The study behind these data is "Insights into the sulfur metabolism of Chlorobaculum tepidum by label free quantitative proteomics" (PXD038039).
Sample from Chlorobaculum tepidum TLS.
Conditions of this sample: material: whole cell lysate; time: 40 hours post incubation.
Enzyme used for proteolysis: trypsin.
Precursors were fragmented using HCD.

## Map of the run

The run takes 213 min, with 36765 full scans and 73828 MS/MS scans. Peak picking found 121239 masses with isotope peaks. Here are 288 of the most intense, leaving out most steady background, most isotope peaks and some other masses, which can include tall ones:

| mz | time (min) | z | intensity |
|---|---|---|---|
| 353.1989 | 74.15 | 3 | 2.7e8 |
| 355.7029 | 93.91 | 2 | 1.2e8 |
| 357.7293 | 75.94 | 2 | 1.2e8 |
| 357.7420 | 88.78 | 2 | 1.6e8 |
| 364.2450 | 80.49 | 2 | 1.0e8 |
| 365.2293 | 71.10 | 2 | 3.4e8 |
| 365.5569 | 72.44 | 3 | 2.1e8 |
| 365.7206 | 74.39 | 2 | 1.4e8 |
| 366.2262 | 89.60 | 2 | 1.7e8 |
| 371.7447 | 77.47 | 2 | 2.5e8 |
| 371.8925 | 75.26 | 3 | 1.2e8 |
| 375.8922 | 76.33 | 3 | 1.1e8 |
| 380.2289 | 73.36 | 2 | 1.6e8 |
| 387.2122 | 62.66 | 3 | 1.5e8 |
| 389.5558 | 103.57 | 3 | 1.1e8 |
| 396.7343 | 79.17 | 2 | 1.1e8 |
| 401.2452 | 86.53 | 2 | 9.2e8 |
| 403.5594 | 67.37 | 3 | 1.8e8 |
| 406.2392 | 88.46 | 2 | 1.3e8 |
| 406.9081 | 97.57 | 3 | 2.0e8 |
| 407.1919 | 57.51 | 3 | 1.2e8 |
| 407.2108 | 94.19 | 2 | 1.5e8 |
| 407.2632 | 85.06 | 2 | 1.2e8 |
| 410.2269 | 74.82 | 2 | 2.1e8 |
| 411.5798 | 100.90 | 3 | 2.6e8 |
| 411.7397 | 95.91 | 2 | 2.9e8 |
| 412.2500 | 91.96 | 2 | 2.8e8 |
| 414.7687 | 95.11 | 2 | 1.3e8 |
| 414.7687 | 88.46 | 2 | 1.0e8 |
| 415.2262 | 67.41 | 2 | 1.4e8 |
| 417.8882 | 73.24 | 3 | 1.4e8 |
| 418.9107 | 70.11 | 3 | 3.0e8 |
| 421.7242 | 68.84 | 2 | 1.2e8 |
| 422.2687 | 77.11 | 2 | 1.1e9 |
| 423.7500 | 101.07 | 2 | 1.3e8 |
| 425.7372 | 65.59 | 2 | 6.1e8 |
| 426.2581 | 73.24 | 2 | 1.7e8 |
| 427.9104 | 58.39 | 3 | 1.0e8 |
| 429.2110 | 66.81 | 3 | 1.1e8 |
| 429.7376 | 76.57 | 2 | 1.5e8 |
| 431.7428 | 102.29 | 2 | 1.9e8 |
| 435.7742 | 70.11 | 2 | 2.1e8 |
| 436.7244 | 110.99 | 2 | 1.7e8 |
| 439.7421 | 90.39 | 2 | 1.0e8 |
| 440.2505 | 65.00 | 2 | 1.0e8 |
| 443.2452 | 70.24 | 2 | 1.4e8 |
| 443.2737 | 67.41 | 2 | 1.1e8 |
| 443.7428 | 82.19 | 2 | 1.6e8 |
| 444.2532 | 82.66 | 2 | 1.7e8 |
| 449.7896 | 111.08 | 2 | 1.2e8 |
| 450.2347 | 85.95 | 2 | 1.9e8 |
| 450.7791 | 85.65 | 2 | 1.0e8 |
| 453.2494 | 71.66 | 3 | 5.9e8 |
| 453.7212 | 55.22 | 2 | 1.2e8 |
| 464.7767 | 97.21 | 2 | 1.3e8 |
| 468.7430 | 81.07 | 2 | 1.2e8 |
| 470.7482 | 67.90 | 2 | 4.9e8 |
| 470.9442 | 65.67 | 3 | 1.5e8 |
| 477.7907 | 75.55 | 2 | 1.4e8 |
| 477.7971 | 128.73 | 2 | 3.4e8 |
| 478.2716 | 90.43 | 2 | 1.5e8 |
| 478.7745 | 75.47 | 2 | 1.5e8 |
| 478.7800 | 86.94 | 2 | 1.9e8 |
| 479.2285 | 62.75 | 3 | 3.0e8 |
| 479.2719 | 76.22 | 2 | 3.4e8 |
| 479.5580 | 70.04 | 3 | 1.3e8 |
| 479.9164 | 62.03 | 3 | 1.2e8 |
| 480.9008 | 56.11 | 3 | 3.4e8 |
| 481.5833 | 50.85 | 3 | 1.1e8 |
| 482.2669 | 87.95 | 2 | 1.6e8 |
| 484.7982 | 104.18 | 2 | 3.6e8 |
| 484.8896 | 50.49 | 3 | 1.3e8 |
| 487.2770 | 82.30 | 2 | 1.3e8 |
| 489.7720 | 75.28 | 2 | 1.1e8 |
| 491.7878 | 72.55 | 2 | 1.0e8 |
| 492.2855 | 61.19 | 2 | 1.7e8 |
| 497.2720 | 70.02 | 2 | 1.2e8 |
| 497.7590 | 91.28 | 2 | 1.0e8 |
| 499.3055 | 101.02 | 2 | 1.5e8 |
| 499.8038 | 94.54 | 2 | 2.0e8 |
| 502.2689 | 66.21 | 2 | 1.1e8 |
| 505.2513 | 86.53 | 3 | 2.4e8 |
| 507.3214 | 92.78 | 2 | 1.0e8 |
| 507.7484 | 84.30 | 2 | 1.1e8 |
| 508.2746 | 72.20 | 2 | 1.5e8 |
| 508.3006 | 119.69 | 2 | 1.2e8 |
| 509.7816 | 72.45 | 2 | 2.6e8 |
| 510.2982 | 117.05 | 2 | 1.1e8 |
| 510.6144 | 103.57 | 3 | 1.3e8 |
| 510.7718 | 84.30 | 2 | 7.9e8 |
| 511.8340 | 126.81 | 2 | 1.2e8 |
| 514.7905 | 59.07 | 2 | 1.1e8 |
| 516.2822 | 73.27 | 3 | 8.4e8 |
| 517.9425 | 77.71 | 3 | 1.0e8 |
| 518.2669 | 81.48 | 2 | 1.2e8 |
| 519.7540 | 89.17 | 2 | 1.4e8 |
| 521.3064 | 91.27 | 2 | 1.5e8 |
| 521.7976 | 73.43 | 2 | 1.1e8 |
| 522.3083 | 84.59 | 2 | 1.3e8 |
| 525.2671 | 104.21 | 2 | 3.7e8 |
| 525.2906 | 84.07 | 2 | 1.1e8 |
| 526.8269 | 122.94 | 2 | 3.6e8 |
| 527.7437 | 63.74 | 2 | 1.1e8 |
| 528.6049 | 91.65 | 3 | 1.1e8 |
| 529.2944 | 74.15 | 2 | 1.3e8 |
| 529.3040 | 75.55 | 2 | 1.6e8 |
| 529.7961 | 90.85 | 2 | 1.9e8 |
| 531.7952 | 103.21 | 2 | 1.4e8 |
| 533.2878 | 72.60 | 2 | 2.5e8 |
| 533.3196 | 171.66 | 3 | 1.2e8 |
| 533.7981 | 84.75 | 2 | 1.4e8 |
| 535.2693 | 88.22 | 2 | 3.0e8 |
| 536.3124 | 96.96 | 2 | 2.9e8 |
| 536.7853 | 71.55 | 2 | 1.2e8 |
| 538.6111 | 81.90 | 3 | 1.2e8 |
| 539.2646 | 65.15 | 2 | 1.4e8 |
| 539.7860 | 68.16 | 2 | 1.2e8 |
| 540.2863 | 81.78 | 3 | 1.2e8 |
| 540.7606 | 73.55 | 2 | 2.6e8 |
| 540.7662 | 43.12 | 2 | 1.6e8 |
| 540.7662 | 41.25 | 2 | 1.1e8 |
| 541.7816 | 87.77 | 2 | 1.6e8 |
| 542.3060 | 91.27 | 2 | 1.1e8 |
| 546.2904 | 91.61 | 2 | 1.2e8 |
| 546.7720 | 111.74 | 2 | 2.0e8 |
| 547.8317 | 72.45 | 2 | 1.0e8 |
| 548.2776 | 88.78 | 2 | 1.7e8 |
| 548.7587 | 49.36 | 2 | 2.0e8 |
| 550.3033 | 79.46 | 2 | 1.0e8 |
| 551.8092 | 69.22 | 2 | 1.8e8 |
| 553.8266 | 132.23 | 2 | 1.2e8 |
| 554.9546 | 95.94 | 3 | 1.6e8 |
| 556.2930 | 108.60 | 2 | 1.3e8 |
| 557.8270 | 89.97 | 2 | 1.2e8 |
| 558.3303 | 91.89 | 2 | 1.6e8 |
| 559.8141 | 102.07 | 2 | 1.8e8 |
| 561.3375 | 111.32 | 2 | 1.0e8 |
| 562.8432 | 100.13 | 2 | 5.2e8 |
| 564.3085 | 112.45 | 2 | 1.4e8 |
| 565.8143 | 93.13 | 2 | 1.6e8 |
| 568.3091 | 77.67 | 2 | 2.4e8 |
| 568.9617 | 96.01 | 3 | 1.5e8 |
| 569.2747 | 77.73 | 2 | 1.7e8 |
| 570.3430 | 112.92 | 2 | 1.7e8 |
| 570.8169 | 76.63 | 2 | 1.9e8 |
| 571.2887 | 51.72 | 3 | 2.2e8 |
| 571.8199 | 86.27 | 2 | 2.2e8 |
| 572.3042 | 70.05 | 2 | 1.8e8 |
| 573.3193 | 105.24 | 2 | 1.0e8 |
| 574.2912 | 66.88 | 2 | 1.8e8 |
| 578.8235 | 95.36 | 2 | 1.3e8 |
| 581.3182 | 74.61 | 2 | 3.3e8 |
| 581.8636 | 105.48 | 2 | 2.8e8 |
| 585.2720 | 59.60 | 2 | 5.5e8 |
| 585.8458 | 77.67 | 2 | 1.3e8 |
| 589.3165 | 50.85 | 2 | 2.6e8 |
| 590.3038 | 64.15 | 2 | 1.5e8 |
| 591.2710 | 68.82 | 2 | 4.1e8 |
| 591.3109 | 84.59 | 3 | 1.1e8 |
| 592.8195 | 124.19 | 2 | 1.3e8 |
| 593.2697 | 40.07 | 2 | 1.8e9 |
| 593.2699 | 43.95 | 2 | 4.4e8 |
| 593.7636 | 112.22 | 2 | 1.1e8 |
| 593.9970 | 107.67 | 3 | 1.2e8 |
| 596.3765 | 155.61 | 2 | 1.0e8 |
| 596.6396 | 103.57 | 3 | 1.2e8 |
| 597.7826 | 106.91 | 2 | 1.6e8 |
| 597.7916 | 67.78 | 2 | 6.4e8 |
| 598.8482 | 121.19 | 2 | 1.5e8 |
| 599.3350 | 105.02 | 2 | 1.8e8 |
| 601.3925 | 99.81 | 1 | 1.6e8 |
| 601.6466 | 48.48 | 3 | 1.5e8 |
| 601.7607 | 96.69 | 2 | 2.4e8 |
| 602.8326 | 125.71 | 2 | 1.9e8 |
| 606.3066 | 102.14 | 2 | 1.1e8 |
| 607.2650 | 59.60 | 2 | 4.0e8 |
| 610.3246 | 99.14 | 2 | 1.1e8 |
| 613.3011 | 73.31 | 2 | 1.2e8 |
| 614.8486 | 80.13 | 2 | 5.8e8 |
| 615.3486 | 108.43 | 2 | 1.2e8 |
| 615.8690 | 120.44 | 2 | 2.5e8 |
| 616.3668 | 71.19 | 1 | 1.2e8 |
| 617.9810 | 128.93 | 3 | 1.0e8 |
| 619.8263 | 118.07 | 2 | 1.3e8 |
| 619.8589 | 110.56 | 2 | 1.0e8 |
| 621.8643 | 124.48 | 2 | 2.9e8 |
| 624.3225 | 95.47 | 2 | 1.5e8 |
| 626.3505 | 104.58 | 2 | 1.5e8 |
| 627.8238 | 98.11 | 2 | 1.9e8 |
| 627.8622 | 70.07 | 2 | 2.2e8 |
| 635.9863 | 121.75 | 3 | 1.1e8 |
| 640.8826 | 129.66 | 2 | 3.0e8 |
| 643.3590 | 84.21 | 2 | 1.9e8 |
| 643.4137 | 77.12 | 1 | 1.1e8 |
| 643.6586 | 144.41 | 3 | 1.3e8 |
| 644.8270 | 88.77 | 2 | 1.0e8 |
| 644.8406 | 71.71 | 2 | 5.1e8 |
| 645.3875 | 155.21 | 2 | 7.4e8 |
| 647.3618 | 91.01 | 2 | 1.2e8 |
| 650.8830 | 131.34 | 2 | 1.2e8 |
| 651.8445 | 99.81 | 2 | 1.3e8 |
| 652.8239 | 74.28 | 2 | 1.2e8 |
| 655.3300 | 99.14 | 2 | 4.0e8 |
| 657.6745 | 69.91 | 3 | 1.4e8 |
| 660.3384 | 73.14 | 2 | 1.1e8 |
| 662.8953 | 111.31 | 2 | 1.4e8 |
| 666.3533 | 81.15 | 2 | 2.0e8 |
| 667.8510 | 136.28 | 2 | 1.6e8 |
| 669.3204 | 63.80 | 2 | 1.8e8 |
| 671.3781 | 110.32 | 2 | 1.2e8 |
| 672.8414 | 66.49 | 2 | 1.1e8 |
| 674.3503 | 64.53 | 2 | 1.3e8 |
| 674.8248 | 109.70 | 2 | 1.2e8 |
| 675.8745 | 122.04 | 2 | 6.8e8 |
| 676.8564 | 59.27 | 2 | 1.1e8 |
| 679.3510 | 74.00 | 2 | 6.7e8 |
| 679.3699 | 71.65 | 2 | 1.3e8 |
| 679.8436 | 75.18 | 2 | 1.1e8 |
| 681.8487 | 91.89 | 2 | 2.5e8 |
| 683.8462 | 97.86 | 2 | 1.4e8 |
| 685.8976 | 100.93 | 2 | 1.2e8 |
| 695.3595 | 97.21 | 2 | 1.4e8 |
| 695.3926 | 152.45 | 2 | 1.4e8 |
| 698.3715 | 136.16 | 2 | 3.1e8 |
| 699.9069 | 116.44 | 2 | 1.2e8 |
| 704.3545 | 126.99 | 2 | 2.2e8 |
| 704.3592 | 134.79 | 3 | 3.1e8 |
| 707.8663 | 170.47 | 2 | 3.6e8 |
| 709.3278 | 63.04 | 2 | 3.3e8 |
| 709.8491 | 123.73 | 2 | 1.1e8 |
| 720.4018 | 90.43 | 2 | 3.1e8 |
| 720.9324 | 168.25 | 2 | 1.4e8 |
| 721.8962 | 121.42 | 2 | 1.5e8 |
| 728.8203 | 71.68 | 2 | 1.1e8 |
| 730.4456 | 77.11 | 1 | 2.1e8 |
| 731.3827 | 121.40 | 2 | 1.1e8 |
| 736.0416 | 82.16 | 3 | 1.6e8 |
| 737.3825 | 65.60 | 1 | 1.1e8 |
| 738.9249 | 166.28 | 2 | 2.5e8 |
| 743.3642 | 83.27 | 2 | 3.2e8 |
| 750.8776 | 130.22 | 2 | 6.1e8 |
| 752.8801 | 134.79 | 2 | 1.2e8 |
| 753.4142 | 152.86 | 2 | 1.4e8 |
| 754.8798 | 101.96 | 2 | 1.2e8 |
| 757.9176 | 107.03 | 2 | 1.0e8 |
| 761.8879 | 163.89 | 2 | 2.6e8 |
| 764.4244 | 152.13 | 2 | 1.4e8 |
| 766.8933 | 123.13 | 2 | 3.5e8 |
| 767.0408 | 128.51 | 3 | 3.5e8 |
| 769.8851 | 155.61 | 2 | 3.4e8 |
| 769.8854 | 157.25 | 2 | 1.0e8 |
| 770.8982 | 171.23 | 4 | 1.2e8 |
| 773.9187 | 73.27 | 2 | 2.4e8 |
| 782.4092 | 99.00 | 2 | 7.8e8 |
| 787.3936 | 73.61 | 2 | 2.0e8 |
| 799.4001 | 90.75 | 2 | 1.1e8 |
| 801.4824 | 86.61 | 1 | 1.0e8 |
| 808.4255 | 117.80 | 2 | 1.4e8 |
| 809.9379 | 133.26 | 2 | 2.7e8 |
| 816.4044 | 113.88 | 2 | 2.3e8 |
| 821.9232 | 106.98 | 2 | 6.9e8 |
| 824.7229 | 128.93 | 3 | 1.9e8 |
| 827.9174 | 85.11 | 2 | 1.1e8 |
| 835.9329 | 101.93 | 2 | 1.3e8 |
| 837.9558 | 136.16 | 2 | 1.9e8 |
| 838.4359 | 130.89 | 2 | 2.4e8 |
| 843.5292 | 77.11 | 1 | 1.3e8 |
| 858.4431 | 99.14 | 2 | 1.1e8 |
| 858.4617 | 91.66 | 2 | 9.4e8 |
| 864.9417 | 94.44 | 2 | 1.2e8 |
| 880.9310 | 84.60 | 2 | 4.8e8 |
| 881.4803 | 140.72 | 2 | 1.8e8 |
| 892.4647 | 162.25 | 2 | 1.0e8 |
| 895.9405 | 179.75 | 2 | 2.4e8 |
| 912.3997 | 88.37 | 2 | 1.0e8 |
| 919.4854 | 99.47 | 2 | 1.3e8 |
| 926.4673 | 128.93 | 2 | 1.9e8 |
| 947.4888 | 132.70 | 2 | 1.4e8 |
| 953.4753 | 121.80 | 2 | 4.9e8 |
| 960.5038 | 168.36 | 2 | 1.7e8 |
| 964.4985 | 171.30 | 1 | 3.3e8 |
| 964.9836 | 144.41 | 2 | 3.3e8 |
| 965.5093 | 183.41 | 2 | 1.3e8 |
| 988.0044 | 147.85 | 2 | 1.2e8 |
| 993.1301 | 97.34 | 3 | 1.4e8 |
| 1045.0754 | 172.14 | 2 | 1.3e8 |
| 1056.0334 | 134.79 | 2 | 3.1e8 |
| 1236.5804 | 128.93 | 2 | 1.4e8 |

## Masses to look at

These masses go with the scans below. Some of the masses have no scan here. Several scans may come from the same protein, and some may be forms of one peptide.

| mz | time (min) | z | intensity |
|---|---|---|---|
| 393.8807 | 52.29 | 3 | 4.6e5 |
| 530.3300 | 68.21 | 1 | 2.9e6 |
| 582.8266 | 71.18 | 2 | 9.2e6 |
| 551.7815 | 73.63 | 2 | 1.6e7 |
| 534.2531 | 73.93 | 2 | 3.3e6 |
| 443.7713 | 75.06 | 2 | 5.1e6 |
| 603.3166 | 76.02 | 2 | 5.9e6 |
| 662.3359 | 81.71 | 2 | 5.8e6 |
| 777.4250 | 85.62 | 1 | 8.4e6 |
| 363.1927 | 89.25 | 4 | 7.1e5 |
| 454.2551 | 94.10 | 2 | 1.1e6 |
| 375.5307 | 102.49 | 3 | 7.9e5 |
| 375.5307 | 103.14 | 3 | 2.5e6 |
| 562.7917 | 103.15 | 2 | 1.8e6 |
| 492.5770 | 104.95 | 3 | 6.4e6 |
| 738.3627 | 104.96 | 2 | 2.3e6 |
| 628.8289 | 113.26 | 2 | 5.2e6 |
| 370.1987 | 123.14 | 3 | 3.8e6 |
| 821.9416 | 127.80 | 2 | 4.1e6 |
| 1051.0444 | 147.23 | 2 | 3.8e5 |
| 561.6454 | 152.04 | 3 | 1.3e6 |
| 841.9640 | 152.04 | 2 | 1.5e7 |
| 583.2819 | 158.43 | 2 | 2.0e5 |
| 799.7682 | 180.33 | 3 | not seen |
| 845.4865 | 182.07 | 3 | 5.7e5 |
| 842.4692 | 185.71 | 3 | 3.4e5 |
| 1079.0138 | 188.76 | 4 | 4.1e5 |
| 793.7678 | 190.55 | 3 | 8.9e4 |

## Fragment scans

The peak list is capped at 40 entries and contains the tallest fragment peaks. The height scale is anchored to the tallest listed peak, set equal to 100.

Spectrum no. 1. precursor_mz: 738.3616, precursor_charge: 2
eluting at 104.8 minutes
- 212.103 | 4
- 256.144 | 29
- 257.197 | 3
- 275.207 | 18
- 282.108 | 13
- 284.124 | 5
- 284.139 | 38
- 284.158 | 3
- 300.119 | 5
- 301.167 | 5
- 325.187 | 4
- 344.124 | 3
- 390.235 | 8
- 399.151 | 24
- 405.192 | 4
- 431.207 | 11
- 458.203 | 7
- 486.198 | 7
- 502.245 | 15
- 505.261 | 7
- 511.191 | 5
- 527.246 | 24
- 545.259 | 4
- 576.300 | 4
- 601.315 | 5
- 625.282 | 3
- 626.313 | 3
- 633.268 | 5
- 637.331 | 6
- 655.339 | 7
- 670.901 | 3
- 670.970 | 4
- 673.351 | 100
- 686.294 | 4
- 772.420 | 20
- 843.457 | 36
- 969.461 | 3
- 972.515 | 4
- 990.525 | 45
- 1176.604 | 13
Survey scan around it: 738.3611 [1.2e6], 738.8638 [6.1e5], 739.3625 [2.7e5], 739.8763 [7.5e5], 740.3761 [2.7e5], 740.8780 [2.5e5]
Assignments:
* 256.144 = int(PW-CO)
* 257.197 = y2-H2O
* 275.207 = y2
* 282.108 = b3-H2O
* 284.124 = int(PAD)
* 284.139 = int(PW)
* 300.119 = b3
* 390.235 = y3
* 399.151 = int(PADD)
* 405.192 = int(WFA)
* 431.207 = int(PWF)
* 458.203 = a4
* 486.198 = b4
* 502.245 = int(PWFA)
* 505.261 = y4
* 527.246 = int(PADDK)
* 576.300 = y5
* 601.315 = int(PWFAV)
* 633.268 = b5
* 637.331 = y11²⁺
* 655.339 = y6-H2O
* 673.351 = y6
* 686.294 = b6-H2O
* 772.420 = y7
* 843.457 = y8
* 972.515 = y9-H2O
* 990.525 = y9
* 1176.604 = y10
Peptide candidates:
  DSPWFAVPADDKK (0.99)

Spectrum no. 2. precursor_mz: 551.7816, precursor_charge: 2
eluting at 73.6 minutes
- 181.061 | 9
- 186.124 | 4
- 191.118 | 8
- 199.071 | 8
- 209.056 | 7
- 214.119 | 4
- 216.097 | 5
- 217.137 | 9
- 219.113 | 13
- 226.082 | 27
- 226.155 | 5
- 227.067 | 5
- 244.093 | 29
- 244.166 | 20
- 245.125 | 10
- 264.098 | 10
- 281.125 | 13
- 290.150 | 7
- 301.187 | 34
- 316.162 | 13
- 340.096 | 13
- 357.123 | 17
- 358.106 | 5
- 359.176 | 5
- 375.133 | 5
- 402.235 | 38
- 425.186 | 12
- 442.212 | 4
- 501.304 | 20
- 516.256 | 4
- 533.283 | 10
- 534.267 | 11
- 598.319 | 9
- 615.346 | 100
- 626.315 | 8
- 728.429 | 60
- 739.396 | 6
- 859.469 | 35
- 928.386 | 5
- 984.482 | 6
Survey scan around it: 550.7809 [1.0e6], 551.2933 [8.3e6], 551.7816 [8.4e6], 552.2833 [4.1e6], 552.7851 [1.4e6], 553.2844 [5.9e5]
Assignments:
* 186.124 = int(NV-CO)
* 214.119 = int(NV)
* 216.097 = a2
* 226.082 = b2-H2O
* 226.155 = y2-H2O
* 227.067 = b2-NH3
* 244.093 = b2
* 244.166 = y2
* 301.187 = y3
* 357.123 = b3-H2O
* 358.106 = b3-NH3
* 359.176 = int(NMI)
* 375.133 = b3
* 402.235 = y4
* 501.304 = y5
* 598.319 = y6-NH3
* 615.346 = y6
* 728.429 = y7
* 859.469 = y8
Peptide candidates:
  ENMINVTGPK (0.99)

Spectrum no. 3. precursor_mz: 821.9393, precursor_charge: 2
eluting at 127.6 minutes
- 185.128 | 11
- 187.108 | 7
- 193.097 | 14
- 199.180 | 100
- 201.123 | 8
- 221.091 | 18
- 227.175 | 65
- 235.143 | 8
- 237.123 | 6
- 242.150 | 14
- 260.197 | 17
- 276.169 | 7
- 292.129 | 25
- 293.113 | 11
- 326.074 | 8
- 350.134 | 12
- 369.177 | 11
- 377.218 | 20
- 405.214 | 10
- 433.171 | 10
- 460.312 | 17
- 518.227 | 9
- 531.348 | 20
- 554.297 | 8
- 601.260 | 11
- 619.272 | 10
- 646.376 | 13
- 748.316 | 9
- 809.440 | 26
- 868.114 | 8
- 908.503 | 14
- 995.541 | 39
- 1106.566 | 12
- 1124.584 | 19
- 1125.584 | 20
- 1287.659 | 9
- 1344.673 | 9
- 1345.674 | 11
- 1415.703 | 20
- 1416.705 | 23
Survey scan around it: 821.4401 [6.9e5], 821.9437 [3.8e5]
Assignments: no assignments
Peptide candidates: unknown
Part of the spectrum fits: ILAGYESVYDATVIK, charge 2, m/z 821.44; its peaks: b2 227.175, y2 260.197, y4 460.312, y5 531.348, y6 646.376, y7 809.440, y8 908.503, y9 995.541, y10 1124.584, y12 1344.673, y13 1415.703

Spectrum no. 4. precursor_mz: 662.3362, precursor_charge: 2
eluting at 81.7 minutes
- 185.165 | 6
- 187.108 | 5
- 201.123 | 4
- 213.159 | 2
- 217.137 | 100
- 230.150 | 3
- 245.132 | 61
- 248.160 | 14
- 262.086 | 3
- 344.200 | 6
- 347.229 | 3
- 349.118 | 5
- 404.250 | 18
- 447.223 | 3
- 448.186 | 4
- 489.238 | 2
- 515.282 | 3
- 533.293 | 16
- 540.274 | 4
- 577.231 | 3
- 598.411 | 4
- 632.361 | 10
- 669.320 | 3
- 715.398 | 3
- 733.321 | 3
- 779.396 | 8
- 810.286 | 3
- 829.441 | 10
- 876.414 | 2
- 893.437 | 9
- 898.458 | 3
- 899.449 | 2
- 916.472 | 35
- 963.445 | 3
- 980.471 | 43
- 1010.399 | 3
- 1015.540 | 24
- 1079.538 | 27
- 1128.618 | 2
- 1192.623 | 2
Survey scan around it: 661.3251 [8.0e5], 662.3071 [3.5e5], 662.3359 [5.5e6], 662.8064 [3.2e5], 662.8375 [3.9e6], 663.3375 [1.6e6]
Assignments:
* 185.165 = int(LV-CO)
* 187.108 = int(VS)
* 201.123 = int(VT)
* 213.159 = int(LV)
* 217.137 = a2
* 230.150 = y2-H2O
* 245.132 = b2
* 248.160 = y2
* 262.086 = int(NM(+15.99))
* 344.200 = b3
* 347.229 = y3
* 349.118 = int(SNM(+15.99))
* 404.250 = y4
* 447.223 = y8²⁺
* 448.186 = int(VSNM(+15.99))
* 515.282 = y5-H2O
* 533.293 = y5
* 540.274 = y10²⁺
* 632.361 = y6
* 715.398 = y7-CH4SO
* 779.396 = y7
* 829.441 = y8-CH4SO
* 876.414 = y8-NH3
* 893.437 = y8
* 916.472 = y9-CH4SO
* 963.445 = y9-NH3
* 980.471 = y9
* 1015.540 = y10-CH4SO
* 1079.538 = y10
* 1128.618 = y11-CH4SO
* 1192.623 = y11
Peptide candidates:
  MLVSNM(+15.99)VEGVTK (0.99)

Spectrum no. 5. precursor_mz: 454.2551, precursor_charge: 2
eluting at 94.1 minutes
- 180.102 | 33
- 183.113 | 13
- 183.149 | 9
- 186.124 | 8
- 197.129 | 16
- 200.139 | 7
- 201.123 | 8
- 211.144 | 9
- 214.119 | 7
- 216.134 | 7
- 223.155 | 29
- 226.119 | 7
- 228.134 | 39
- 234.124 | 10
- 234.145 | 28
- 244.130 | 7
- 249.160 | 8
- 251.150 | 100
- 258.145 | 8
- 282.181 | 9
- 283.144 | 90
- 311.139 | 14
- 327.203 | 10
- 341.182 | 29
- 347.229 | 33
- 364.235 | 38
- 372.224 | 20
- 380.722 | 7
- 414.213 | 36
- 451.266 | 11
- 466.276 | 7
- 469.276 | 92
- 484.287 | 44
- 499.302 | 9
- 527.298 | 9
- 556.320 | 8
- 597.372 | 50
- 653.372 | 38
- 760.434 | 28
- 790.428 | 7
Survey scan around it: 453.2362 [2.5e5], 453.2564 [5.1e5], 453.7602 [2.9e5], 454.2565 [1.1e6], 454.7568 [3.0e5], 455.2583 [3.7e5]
Assignments:
* 216.134 = y2-H2O
* 234.145 = y2
* 283.144 = a2
* 311.139 = b2
* 347.229 = y3
* 364.235 = int(LHL)
* 380.722 = y6²⁺
* 414.213 = int(YLH)
* 451.266 = int(LHLS)
* 466.276 = y4-H2O
* 484.287 = y4
* 527.298 = int(YLHL)
* 597.372 = y5
* 760.434 = y6
Peptide candidates:
  FYLHLSK (0.99)

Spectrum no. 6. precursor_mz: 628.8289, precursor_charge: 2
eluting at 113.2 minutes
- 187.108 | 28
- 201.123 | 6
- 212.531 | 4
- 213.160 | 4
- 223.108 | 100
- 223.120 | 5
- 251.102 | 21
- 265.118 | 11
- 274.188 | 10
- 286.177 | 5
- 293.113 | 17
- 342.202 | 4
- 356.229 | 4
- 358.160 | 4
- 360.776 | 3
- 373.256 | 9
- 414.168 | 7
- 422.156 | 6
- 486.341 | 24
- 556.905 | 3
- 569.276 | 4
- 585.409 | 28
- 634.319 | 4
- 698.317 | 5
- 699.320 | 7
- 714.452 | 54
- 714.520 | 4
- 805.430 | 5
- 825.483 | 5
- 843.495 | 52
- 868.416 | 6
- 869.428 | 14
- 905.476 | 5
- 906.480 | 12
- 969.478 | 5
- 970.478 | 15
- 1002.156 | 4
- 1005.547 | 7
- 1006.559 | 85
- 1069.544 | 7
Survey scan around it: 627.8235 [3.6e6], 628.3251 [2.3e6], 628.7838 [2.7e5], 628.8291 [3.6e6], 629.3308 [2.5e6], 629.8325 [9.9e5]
Assignments:
* 213.160 = int(VL)
* 223.108 = a2
* 251.102 = b2
* 265.118 = int(YE-CO)
* 274.188 = y2
* 293.113 = int(YE)
* 342.202 = int(EVL)
* 356.229 = y3-NH3
* 358.160 = int(EEV)
* 373.256 = y3
* 414.168 = b3
* 422.156 = int(YEE)
* 486.341 = y4
* 585.409 = y5
* 714.452 = y6
* 825.483 = y7-H2O
* 843.495 = y7
* 1006.559 = y8
Peptide candidates:
  SYYEEVLVVR (0.99)
Probable co-eluting peptide: SVVTGIEM(+15.99)FQK, charge 2, m/z 627.82; its peaks: b2 187.108, b3 286.177, y4 569.276, y5 698.317, y8 969.478

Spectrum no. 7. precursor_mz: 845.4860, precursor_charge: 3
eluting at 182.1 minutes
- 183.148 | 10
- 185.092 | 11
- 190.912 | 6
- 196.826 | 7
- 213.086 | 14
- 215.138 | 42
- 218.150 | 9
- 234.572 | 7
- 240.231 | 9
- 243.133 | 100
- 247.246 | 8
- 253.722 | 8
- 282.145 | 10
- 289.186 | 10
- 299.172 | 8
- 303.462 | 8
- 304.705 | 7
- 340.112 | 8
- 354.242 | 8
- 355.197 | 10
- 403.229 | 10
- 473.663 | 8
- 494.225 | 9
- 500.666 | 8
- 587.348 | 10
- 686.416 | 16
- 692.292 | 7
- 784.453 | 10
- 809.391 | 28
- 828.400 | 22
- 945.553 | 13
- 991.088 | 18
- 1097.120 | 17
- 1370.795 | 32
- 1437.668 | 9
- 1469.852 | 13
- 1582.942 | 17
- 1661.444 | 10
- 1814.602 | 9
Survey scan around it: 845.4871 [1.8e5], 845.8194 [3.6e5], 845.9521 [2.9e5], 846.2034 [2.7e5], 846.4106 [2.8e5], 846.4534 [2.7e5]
Assignments:
* 185.092 = int(PD-CO)
* 213.086 = int(PD)
* 215.138 = a2
* 218.150 = y2
* 243.133 = b2
* 289.186 = y3
* 299.172 = int(GQI)
* 587.348 = y6
* 686.416 = y7
* 991.088 = y20²⁺
* 1097.120 = y22²⁺
* 1370.795 = y14
* 1469.852 = y15
* 1582.942 = y16
Peptide candidates:
  IEVPDPTTVLVSGIDKALVGQIAAK (0.90)

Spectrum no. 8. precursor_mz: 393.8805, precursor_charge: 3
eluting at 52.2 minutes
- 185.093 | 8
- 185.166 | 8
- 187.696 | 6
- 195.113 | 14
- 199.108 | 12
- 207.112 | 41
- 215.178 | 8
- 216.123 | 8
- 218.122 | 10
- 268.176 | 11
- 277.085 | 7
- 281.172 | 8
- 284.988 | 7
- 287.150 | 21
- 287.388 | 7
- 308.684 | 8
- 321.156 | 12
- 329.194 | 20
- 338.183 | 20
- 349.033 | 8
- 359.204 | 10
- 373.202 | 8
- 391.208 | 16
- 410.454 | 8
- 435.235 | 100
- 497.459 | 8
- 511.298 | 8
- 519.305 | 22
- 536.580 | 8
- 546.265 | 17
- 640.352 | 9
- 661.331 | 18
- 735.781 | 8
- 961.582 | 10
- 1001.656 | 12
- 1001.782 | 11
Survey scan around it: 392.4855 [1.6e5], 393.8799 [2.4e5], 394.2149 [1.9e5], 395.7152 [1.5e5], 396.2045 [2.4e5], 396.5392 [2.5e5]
Assignments:
* 207.112 = a2
* 218.122 = y3²⁺
* 308.684 = b5²⁺
* 321.156 = y2-NH3
* 338.183 = y2
* 373.202 = b6²⁺
* 391.208 = b3
* 435.235 = y3
* 511.298 = int(RKPE)
* 519.305 = b4
* 546.265 = y4-H2O
* 661.331 = y5
Peptide candidates:
  SFRKPEPYR (0.99)

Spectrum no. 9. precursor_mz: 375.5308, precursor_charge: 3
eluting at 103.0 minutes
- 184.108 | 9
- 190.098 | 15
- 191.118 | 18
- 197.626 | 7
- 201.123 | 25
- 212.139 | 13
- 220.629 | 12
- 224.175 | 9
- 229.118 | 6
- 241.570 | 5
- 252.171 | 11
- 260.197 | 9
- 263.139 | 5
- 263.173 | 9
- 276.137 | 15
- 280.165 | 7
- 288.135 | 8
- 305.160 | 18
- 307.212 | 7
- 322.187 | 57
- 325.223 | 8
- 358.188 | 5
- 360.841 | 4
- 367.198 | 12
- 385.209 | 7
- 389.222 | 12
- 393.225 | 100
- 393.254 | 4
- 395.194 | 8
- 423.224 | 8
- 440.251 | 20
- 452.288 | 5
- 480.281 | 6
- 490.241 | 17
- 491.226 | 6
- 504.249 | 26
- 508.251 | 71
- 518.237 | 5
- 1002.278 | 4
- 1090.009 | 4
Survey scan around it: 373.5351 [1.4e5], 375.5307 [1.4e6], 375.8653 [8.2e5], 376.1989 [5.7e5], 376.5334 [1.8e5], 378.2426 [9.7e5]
Assignments:
* 201.123 = int(LD-CO)
* 212.139 = b2-CH4SO
* 229.118 = int(LD)
* 276.137 = b2
* 305.160 = y2-NH3
* 322.187 = y2
* 325.223 = b3-CH4SO
* 389.222 = b3
* 393.225 = y3
* 440.251 = b4-CH4SO
* 490.241 = y4-H2O
* 491.226 = y4-NH3
* 504.249 = b4
* 508.251 = y4
Peptide candidates:
  M(+15.99)KLDLDAFR (0.99)

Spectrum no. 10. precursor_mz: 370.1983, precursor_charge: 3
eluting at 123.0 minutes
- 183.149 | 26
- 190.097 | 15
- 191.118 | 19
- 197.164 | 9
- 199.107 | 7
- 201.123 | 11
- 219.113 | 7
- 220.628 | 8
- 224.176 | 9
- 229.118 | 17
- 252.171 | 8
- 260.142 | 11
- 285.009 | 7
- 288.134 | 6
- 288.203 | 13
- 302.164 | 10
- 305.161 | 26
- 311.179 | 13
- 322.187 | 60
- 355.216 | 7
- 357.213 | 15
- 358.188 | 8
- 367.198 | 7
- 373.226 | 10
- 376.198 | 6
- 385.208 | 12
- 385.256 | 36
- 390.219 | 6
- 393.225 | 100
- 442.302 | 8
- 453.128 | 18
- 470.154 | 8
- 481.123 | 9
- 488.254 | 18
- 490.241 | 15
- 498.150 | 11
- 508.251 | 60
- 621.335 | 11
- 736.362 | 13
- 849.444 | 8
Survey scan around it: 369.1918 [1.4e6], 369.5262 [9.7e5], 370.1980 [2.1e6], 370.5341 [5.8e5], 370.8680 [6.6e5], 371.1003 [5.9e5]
Compared with scan 9, the neutral mass is about 16.00 Da lighter. Recurring here: scan 9's y2, y3 and y4. Moved by the same mass: scan 9's b2 to 260.142, b3 to 373.226, b4 to 488.254.
Assignments:
* 191.118 = int(AF-CO)
* 201.123 = int(LD-CO)
* 219.113 = int(AF)
* 229.118 = int(LD)
* 260.142 = b2
* 302.164 = y5-H2O²⁺
* 305.161 = y2-NH3
* 322.187 = y2
* 355.216 = b3-H2O
* 357.213 = int(KLD)
* 373.226 = b3
* 376.198 = y3-NH3
* 393.225 = y3
* 488.254 = b4
* 490.241 = y4-H2O
* 508.251 = y4
* 621.335 = y5
* 736.362 = y6
* 849.444 = y7
Peptide candidates:
  MKLDLDAFR (0.99)

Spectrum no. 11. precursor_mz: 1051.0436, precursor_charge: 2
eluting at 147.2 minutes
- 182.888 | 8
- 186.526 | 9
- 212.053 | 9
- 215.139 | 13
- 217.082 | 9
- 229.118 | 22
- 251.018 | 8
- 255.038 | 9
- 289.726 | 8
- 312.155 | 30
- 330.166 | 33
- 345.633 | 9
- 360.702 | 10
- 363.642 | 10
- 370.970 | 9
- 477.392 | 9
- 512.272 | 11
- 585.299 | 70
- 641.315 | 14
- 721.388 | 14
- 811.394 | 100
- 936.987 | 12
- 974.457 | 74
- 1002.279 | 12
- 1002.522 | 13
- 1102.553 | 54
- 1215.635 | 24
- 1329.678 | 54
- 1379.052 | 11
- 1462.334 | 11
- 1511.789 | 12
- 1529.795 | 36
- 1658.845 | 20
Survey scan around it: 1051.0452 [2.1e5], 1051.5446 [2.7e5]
Assignments:
* 215.139 = int(TL)
* 217.082 = int(DT)
* 229.118 = b2
* 312.155 = b3-H2O
* 330.166 = b3
* 585.299 = y5
* 641.315 = b6-H2O
* 811.394 = y7
* 936.987 = y16²⁺
* 974.457 = y8
* 1102.553 = y9
* 1215.635 = y10
* 1329.678 = y11
* 1511.789 = y13-H2O
* 1529.795 = y13
* 1658.845 = y14
Peptide candidates:
  LDTLESLNLKYPEPSPER (0.99)

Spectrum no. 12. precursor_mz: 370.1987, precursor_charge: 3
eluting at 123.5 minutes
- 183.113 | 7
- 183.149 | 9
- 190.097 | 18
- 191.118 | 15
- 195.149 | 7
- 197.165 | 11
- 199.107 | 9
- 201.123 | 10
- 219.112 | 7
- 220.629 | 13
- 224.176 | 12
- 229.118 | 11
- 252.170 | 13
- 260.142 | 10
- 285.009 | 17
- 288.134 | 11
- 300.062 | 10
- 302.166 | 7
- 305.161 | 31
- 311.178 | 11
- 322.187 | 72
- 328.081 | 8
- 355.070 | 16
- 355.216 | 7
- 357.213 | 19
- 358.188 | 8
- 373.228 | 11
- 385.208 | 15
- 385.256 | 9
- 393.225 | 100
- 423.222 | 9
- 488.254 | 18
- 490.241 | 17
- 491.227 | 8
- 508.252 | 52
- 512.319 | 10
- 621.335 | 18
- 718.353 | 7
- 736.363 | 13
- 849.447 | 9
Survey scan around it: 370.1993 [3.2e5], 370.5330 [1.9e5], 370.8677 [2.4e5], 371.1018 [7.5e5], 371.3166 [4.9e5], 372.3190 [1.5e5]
Same precursor as scan 10. Recurring here: that scan's b3, b4, y2, y3, y4, y5, y6 and y7.
Assignments:
* 191.118 = int(AF-CO)
* 201.123 = int(LD-CO)
* 219.112 = int(AF)
* 229.118 = int(LD)
* 260.142 = b2
* 302.166 = y5-H2O²⁺
* 305.161 = y2-NH3
* 322.187 = y2
* 355.216 = b3-H2O
* 357.213 = int(KLD)
* 373.228 = b3
* 393.225 = y3
* 488.254 = b4
* 490.241 = y4-H2O
* 491.227 = y4-NH3
* 508.252 = y4
* 621.335 = y5
* 718.353 = y6-H2O
* 736.363 = y6
* 849.447 = y7
Peptide candidates:
  MKLDLDAFR (0.99)

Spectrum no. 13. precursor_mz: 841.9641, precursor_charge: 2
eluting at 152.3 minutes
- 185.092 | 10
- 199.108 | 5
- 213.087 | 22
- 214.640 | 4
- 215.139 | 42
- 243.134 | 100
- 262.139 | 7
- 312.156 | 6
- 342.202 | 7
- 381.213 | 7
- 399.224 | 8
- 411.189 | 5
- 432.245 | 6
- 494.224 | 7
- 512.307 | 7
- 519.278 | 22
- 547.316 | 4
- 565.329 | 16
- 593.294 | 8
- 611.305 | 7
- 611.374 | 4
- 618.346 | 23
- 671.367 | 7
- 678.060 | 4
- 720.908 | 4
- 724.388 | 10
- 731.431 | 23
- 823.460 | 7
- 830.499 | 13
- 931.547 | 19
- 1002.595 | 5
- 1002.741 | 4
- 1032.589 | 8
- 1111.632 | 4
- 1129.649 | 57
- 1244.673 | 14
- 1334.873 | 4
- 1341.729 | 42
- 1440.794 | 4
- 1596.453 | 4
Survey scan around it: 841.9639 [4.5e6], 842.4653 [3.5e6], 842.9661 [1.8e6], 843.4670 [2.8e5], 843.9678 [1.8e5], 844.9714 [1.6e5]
Compared with scan 7, the neutral mass is about 851.52 Da lighter. The peaks in common include that scan's b2. Moved by the same mass, divided by the ion's charge: scan 7's y14 to 519.278 (y5 here), y16 to 731.431 (y7 here), y20²⁺ to 565.329 (y11²⁺ here), y22²⁺ to 671.367 (y13²⁺ here).
Assignments:
* 185.092 = int(PD-CO)
* 199.108 = int(PT)
* 213.087 = int(PD)
* 215.139 = a2
* 243.134 = b2
* 262.139 = y2
* 312.156 = int(VPD)
* 342.202 = b3
* 399.224 = int(PTTV)
* 411.189 = int(PDPT)
* 432.245 = y4
* 512.307 = int(PTTVL)
* 519.278 = y5
* 565.329 = y11²⁺
* 611.305 = int(PDPTTV)
* 611.374 = int(PTTVLV)
* 618.346 = y6
* 671.367 = y13²⁺
* 720.908 = y14²⁺
* 731.431 = y7
* 830.499 = y8
* 931.547 = y9
* 1032.589 = y10
* 1111.632 = y11-H2O
* 1129.649 = y11
* 1244.673 = y12
* 1341.729 = y13
* 1440.794 = y14
Peptide candidates:
  IEVPDPTTVLVSGIDK (0.99)

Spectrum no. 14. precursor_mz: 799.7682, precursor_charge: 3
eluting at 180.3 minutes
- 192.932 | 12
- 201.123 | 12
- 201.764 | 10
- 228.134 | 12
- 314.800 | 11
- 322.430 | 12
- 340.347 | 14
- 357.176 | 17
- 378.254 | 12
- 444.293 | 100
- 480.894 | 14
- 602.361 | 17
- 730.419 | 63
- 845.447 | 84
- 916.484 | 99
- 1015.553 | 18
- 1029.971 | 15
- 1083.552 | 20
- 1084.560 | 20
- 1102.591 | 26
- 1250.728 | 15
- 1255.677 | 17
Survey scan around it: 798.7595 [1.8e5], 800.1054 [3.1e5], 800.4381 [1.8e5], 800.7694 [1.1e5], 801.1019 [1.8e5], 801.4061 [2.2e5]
Assignments:
* 201.123 = int(LS)
* 228.134 = int(VQ)
* 602.361 = y5
* 730.419 = y7
* 845.447 = y8
* 916.484 = y9
* 1015.553 = y10
* 1102.591 = y11
Peptide candidates:
  GALSQALVDEVIVSVADGAVTVQR (0.90)

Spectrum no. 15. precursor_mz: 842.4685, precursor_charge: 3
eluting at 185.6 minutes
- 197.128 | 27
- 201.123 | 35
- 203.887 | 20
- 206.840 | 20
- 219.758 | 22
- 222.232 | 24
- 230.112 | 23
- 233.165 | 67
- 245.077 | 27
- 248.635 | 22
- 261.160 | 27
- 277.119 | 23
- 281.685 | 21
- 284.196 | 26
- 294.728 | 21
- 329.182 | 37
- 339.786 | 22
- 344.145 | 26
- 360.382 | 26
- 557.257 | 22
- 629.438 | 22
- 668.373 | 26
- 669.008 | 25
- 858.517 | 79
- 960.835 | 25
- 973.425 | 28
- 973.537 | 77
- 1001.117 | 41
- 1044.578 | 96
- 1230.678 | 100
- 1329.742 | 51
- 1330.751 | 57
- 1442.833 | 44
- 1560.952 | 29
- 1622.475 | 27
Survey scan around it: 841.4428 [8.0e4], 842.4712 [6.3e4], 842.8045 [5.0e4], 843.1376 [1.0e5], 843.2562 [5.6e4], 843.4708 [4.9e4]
Relative to scan 14, the neutral mass is about 128.10 Da heavier. Shifted by that mass: scan 14's y7 to 858.517 (y8 here), y8 to 973.537 (y9 here), y9 to 1044.578 (y10 here), y11 to 1230.678 (y12 here).
Assignments:
* 284.196 = int(ALV)
* 329.182 = b4
* 344.145 = int(VDE)
* 858.517 = y8
* 973.537 = y9
* 1044.578 = y10
* 1230.678 = y12
* 1329.742 = y13
* 1330.751 = y13 isotope
* 1442.833 = y14
Peptide candidates:
  GALSQALVDEVIVSVADGAVTVQRK (0.90)

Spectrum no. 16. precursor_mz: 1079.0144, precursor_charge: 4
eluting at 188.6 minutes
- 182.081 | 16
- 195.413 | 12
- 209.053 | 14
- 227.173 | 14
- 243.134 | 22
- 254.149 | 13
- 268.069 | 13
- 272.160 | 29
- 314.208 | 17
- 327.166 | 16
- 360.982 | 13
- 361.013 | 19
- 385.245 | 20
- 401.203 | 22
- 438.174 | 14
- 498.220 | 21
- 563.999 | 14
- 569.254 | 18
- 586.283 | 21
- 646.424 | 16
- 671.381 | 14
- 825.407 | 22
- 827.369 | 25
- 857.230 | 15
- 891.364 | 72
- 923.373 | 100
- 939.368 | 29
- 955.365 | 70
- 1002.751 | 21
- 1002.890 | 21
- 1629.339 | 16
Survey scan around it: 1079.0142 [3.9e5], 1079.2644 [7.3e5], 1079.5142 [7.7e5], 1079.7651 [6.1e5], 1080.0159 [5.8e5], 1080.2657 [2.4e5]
Assignments: no assignments
Peptide candidates: unidentified

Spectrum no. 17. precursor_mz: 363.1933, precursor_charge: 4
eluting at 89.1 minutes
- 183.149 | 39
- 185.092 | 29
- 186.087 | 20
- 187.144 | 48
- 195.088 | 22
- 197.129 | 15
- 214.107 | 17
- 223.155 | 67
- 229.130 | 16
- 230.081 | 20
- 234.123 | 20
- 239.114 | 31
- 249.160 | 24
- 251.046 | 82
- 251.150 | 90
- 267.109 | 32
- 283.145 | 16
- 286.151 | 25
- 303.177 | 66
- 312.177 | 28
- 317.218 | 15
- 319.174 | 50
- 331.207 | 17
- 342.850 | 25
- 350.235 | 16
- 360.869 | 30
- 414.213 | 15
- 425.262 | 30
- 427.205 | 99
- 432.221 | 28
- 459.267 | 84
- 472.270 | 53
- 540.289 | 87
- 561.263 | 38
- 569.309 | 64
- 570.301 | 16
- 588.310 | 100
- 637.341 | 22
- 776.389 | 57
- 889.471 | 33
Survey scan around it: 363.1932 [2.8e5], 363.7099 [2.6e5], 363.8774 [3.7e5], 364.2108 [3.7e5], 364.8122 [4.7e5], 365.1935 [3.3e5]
Assignments:
* 283.145 = a2
* 286.151 = y2-NH3
* 303.177 = y2
* 342.850 = y8³⁺
* 414.213 = y3-H2O
* 432.221 = y3
* 561.263 = y4
* 776.389 = y6
* 889.471 = y7
Peptide candidates:
  FYLHLSKEEQR (0.99)

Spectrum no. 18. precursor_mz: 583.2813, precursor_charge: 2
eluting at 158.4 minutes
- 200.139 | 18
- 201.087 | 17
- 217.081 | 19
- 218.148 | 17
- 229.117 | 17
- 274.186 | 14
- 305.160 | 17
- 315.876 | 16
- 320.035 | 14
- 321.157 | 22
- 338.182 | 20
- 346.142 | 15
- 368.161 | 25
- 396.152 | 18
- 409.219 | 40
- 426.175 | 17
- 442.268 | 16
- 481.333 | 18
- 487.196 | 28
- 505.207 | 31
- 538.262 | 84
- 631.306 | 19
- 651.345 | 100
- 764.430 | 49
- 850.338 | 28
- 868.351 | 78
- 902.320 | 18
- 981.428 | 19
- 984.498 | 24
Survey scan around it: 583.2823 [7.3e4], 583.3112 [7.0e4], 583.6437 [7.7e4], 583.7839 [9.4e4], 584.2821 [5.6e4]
Assignments: no assignments
Peptide candidates: none found
Part of the spectrum fits: NLKAEIDEALIEAYR, charge 3, m/z 583.31; its peaks: y2 338.182, y3 409.219, y4 538.262, y5 651.345, y6 764.430, b9 984.498

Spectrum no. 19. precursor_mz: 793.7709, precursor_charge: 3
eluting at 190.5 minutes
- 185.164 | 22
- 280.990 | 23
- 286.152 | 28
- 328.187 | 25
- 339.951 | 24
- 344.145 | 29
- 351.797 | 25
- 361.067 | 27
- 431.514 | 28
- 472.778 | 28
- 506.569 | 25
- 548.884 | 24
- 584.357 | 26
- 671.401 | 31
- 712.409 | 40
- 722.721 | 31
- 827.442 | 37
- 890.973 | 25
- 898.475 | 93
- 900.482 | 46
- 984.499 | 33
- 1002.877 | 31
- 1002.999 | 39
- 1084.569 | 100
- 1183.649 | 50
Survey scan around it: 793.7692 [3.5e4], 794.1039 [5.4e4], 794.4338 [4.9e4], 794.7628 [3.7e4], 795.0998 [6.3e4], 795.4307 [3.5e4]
Assignments:
* 286.152 = y2-NH3
* 328.187 = int(LVD)
* 344.145 = int(VDE)
* 584.357 = y5
* 712.409 = y7
* 827.442 = y8
* 898.475 = y9
* 984.499 = b10
* 1084.569 = y11
* 1183.649 = y12
Peptide candidates:
  GALSQALVDEVIVSVADGAVT(-18.01)VQR (0.35)
  something else (0.65)

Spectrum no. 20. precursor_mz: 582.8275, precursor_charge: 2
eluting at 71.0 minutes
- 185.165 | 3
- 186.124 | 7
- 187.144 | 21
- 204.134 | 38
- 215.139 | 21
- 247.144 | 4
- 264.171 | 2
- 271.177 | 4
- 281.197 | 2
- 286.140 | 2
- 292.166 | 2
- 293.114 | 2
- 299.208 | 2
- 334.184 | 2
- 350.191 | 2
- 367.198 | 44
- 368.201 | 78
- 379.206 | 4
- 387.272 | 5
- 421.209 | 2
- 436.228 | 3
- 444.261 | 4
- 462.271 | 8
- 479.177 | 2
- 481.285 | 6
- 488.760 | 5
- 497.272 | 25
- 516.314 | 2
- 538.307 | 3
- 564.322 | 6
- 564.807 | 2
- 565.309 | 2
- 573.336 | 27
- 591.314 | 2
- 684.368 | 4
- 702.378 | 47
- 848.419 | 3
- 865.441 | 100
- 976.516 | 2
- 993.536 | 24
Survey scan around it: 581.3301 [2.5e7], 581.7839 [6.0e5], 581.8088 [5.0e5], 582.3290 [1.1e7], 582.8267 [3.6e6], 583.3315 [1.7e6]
Assignments:
* 264.171 = int(KY-CO)
* 271.177 = y2-NH3
* 281.197 = b3-H2O
* 286.140 = int(GEV)
* 292.166 = int(KY)
* 293.114 = int(YE)
* 299.208 = b3
* 387.272 = y3
* 421.209 = int(KYE)
* 444.261 = b4-H2O
* 462.271 = b4
* 479.177 = int(YEGE)
* 488.760 = y8-NH3²⁺
* 497.272 = y8²⁺
* 516.314 = y4
* 573.336 = y5
* 591.314 = b5
* 684.368 = y6-H2O
* 702.378 = y6
* 848.419 = y7-NH3
* 865.441 = y7
* 976.516 = y8-NH3
* 993.536 = y8
Peptide candidates:
  GIKYEGEVIR via the M+1 peak (0.99)

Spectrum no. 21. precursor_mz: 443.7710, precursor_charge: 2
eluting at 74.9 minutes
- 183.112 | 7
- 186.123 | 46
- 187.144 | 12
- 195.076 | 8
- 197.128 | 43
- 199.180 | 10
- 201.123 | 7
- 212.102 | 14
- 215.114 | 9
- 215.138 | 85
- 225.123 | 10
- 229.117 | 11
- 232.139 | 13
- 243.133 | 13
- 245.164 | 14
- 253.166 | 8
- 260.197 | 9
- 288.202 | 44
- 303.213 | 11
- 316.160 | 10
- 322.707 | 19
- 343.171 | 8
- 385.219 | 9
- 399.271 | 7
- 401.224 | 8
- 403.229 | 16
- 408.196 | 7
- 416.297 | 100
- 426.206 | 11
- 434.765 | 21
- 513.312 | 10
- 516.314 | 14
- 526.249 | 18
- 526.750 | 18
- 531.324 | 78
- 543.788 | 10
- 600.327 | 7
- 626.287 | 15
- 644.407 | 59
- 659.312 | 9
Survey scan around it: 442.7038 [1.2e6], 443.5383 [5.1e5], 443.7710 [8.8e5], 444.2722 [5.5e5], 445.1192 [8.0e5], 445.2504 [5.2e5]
Assignments:
* 201.123 = int(LD-CO)
* 215.138 = a2
* 225.123 = b2-H2O
* 229.117 = int(LD)
* 243.133 = b2
* 303.213 = y2
* 322.707 = y5²⁺
* 385.219 = int(DIR)
* 399.271 = y3-NH3
* 416.297 = y3
* 434.765 = precursor-H2O²⁺
* 513.312 = y4-H2O
* 531.324 = y4
* 644.407 = y5
Peptide candidates:
  ELLDIRK (0.95)

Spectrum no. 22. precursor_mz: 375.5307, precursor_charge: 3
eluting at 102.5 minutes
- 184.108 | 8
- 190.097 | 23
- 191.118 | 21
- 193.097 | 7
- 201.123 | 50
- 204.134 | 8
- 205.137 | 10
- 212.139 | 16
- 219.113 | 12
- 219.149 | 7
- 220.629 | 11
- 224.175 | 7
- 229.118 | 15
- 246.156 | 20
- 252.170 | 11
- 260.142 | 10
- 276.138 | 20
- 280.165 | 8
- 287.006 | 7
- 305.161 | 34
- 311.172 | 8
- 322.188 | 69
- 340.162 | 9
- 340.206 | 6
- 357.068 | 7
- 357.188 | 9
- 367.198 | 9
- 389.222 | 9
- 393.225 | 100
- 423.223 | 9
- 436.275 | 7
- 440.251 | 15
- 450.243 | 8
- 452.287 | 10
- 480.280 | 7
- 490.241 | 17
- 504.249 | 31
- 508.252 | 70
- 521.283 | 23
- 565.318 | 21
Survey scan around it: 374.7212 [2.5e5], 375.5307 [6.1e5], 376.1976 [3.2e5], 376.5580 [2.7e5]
The same precursor as scan 9. The peaks in common include that scan's b2, b3, b4, y2, y3 and y4.
Assignments:
* 191.118 = int(AF-CO)
* 201.123 = int(LD-CO)
* 212.139 = b2-CH4SO
* 219.113 = int(AF)
* 229.118 = int(LD)
* 276.138 = b2
* 305.161 = y2-NH3
* 311.172 = y5²⁺
* 322.188 = y2
* 389.222 = b3
* 393.225 = y3
* 440.251 = b4-CH4SO
* 490.241 = y4-H2O
* 504.249 = b4
* 508.252 = y4
Peptide candidates:
  M(+15.99)KLDLDAFR (0.99)

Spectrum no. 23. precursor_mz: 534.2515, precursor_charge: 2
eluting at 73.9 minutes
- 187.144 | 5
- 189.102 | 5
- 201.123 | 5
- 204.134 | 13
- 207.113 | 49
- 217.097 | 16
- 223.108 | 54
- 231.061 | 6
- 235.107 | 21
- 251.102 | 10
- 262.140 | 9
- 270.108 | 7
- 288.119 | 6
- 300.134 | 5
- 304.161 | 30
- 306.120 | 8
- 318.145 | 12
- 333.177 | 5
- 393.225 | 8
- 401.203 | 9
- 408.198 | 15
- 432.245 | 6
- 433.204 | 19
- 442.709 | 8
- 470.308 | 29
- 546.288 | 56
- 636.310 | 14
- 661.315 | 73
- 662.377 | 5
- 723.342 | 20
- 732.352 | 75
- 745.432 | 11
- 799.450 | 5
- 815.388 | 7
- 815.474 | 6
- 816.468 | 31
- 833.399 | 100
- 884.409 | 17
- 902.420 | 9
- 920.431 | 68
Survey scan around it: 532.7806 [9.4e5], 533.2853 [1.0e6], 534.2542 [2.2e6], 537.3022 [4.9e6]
Assignments:
* 207.113 = a2
* 217.097 = b2-H2O
* 235.107 = b2
* 270.108 = int(TAD-H2O)
* 288.119 = int(TAD)
* 304.161 = y2
* 318.145 = b3-H2O
* 401.203 = int(TADL)
* 408.198 = y7-H2O²⁺
* 433.204 = y3
* 546.288 = y4
* 661.315 = y5
* 732.352 = y6
* 815.388 = y7-H2O
* 833.399 = y7
* 902.420 = y8-H2O
* 920.431 = y8
Peptide candidates:
  FSTADLEER (0.99)

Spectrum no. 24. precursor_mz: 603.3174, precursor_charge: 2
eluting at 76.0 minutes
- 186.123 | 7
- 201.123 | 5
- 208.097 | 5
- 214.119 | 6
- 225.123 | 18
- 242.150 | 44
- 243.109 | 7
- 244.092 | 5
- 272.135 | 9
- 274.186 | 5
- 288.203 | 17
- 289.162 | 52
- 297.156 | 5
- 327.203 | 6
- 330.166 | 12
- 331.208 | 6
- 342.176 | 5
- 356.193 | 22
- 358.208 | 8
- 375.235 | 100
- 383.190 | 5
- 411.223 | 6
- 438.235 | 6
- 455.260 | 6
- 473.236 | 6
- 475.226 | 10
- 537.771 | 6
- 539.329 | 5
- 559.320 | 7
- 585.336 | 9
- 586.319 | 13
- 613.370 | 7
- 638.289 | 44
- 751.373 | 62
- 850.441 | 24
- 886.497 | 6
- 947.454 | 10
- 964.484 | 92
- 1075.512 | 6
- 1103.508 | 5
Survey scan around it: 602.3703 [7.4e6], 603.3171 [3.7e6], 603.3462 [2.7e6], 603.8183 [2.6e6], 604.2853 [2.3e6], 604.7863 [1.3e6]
Assignments:
* 186.123 = int(NV-CO)
* 214.119 = int(NV)
* 225.123 = b2-NH3
* 242.150 = b2
* 243.109 = int(QN)
* 272.135 = y2-NH3
* 289.162 = y2
* 327.203 = int(NVL)
* 342.176 = int(QNV)
* 356.193 = b3
* 438.235 = b4-NH3
* 455.260 = b4
* 475.226 = y4
* 537.771 = y9-H2O²⁺
* 638.289 = y5
* 751.373 = y6
* 850.441 = y7
* 947.454 = y8-NH3
* 964.484 = y8
* 1075.512 = y9-NH3
Peptide candidates:
  LQNVLYADNR (0.99)

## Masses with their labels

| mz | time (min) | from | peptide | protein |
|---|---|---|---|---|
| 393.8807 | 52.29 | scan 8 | SFRKPEPYR | rplF |
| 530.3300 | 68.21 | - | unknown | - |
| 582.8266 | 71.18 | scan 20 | GIKYEGEVIR via the M+1 peak | rplF |
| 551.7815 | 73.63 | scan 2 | ENMINVTGPK | rplF |
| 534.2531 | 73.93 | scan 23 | FSTADLEER | Polyphosphate kinase-2-related domain-containing protein (Q8KDG8) |
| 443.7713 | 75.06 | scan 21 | ELLDIRK | Polyphosphate kinase-2-related domain-containing protein (Q8KDG8) |
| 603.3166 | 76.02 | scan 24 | LQNVLYADNR | Polyphosphate kinase-2-related domain-containing protein (Q8KDG8) |
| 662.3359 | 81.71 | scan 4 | MLVSNM(+15.99)VEGVTK | rplF |
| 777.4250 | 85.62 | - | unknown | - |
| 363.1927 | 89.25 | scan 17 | FYLHLSKEEQR | Polyphosphate kinase-2-related domain-containing protein (Q8KDG8) |
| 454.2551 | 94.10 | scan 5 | FYLHLSK | Polyphosphate kinase-2-related domain-containing protein (Q8KDG8) |
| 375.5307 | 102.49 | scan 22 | M(+15.99)KLDLDAFR | Polyphosphate kinase-2-related domain-containing protein (Q8KDG8) |
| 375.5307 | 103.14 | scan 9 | M(+15.99)KLDLDAFR | Polyphosphate kinase-2-related domain-containing protein (Q8KDG8) |
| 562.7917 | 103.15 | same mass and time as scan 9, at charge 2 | M(+15.99)KLDLDAFR | Polyphosphate kinase-2-related domain-containing protein (Q8KDG8) |
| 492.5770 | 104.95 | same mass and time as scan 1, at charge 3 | DSPWFAVPADDKK | Polyphosphate kinase-2-related domain-containing protein (Q8KDG8) |
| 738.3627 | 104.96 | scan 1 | DSPWFAVPADDKK | Polyphosphate kinase-2-related domain-containing protein (Q8KDG8) |
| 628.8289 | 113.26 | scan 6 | SYYEEVLVVR | Polyphosphate kinase-2-related domain-containing protein (Q8KDG8) |
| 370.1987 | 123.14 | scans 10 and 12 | MKLDLDAFR | Polyphosphate kinase-2-related domain-containing protein (Q8KDG8) |
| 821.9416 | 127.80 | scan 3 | unknown | - |
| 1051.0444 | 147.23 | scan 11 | LDTLESLNLKYPEPSPER | Polyphosphate kinase-2-related domain-containing protein (Q8KDG8) |
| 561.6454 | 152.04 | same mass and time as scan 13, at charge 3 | IEVPDPTTVLVSGIDK | rplF |
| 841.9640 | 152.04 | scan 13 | IEVPDPTTVLVSGIDK | rplF |
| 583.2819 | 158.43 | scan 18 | unknown | - |
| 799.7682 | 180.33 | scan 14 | GALSQALVDEVIVSVADGAVTVQR | rplF |
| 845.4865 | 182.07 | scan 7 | IEVPDPTTVLVSGIDKALVGQIAAK | rplF |
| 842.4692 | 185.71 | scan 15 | GALSQALVDEVIVSVADGAVTVQRK | rplF |
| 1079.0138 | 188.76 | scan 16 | unknown | - |
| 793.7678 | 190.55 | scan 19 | GALSQALVDEVIVSVADGAVT(-18.01)VQR (only a guess) | rplF, if the peptide is right |

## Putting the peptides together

- Scans 1, 5, 6, 9, 10, 11, 12, 17, 21, 22, 23 and 24: 9 peptides of Polyphosphate kinase-2-related domain-containing protein (CT1082, Q8KDG8). These scans cover residues 1-9, 49-58, 126-135, 181-191, 207-215, 236-248, 259-276 and 279-285 of its 294 residues.
- Scans 2, 4, 7, 8, 13, 14, 15 and 20: 8 peptides of Large ribosomal subunit protein uL6 (rplF, Q8KAI6). These scans cover residues 21-55, 70-81, 123-147, 150-158 and 161-170 of its 179 residues. Scan 19 may belong here too.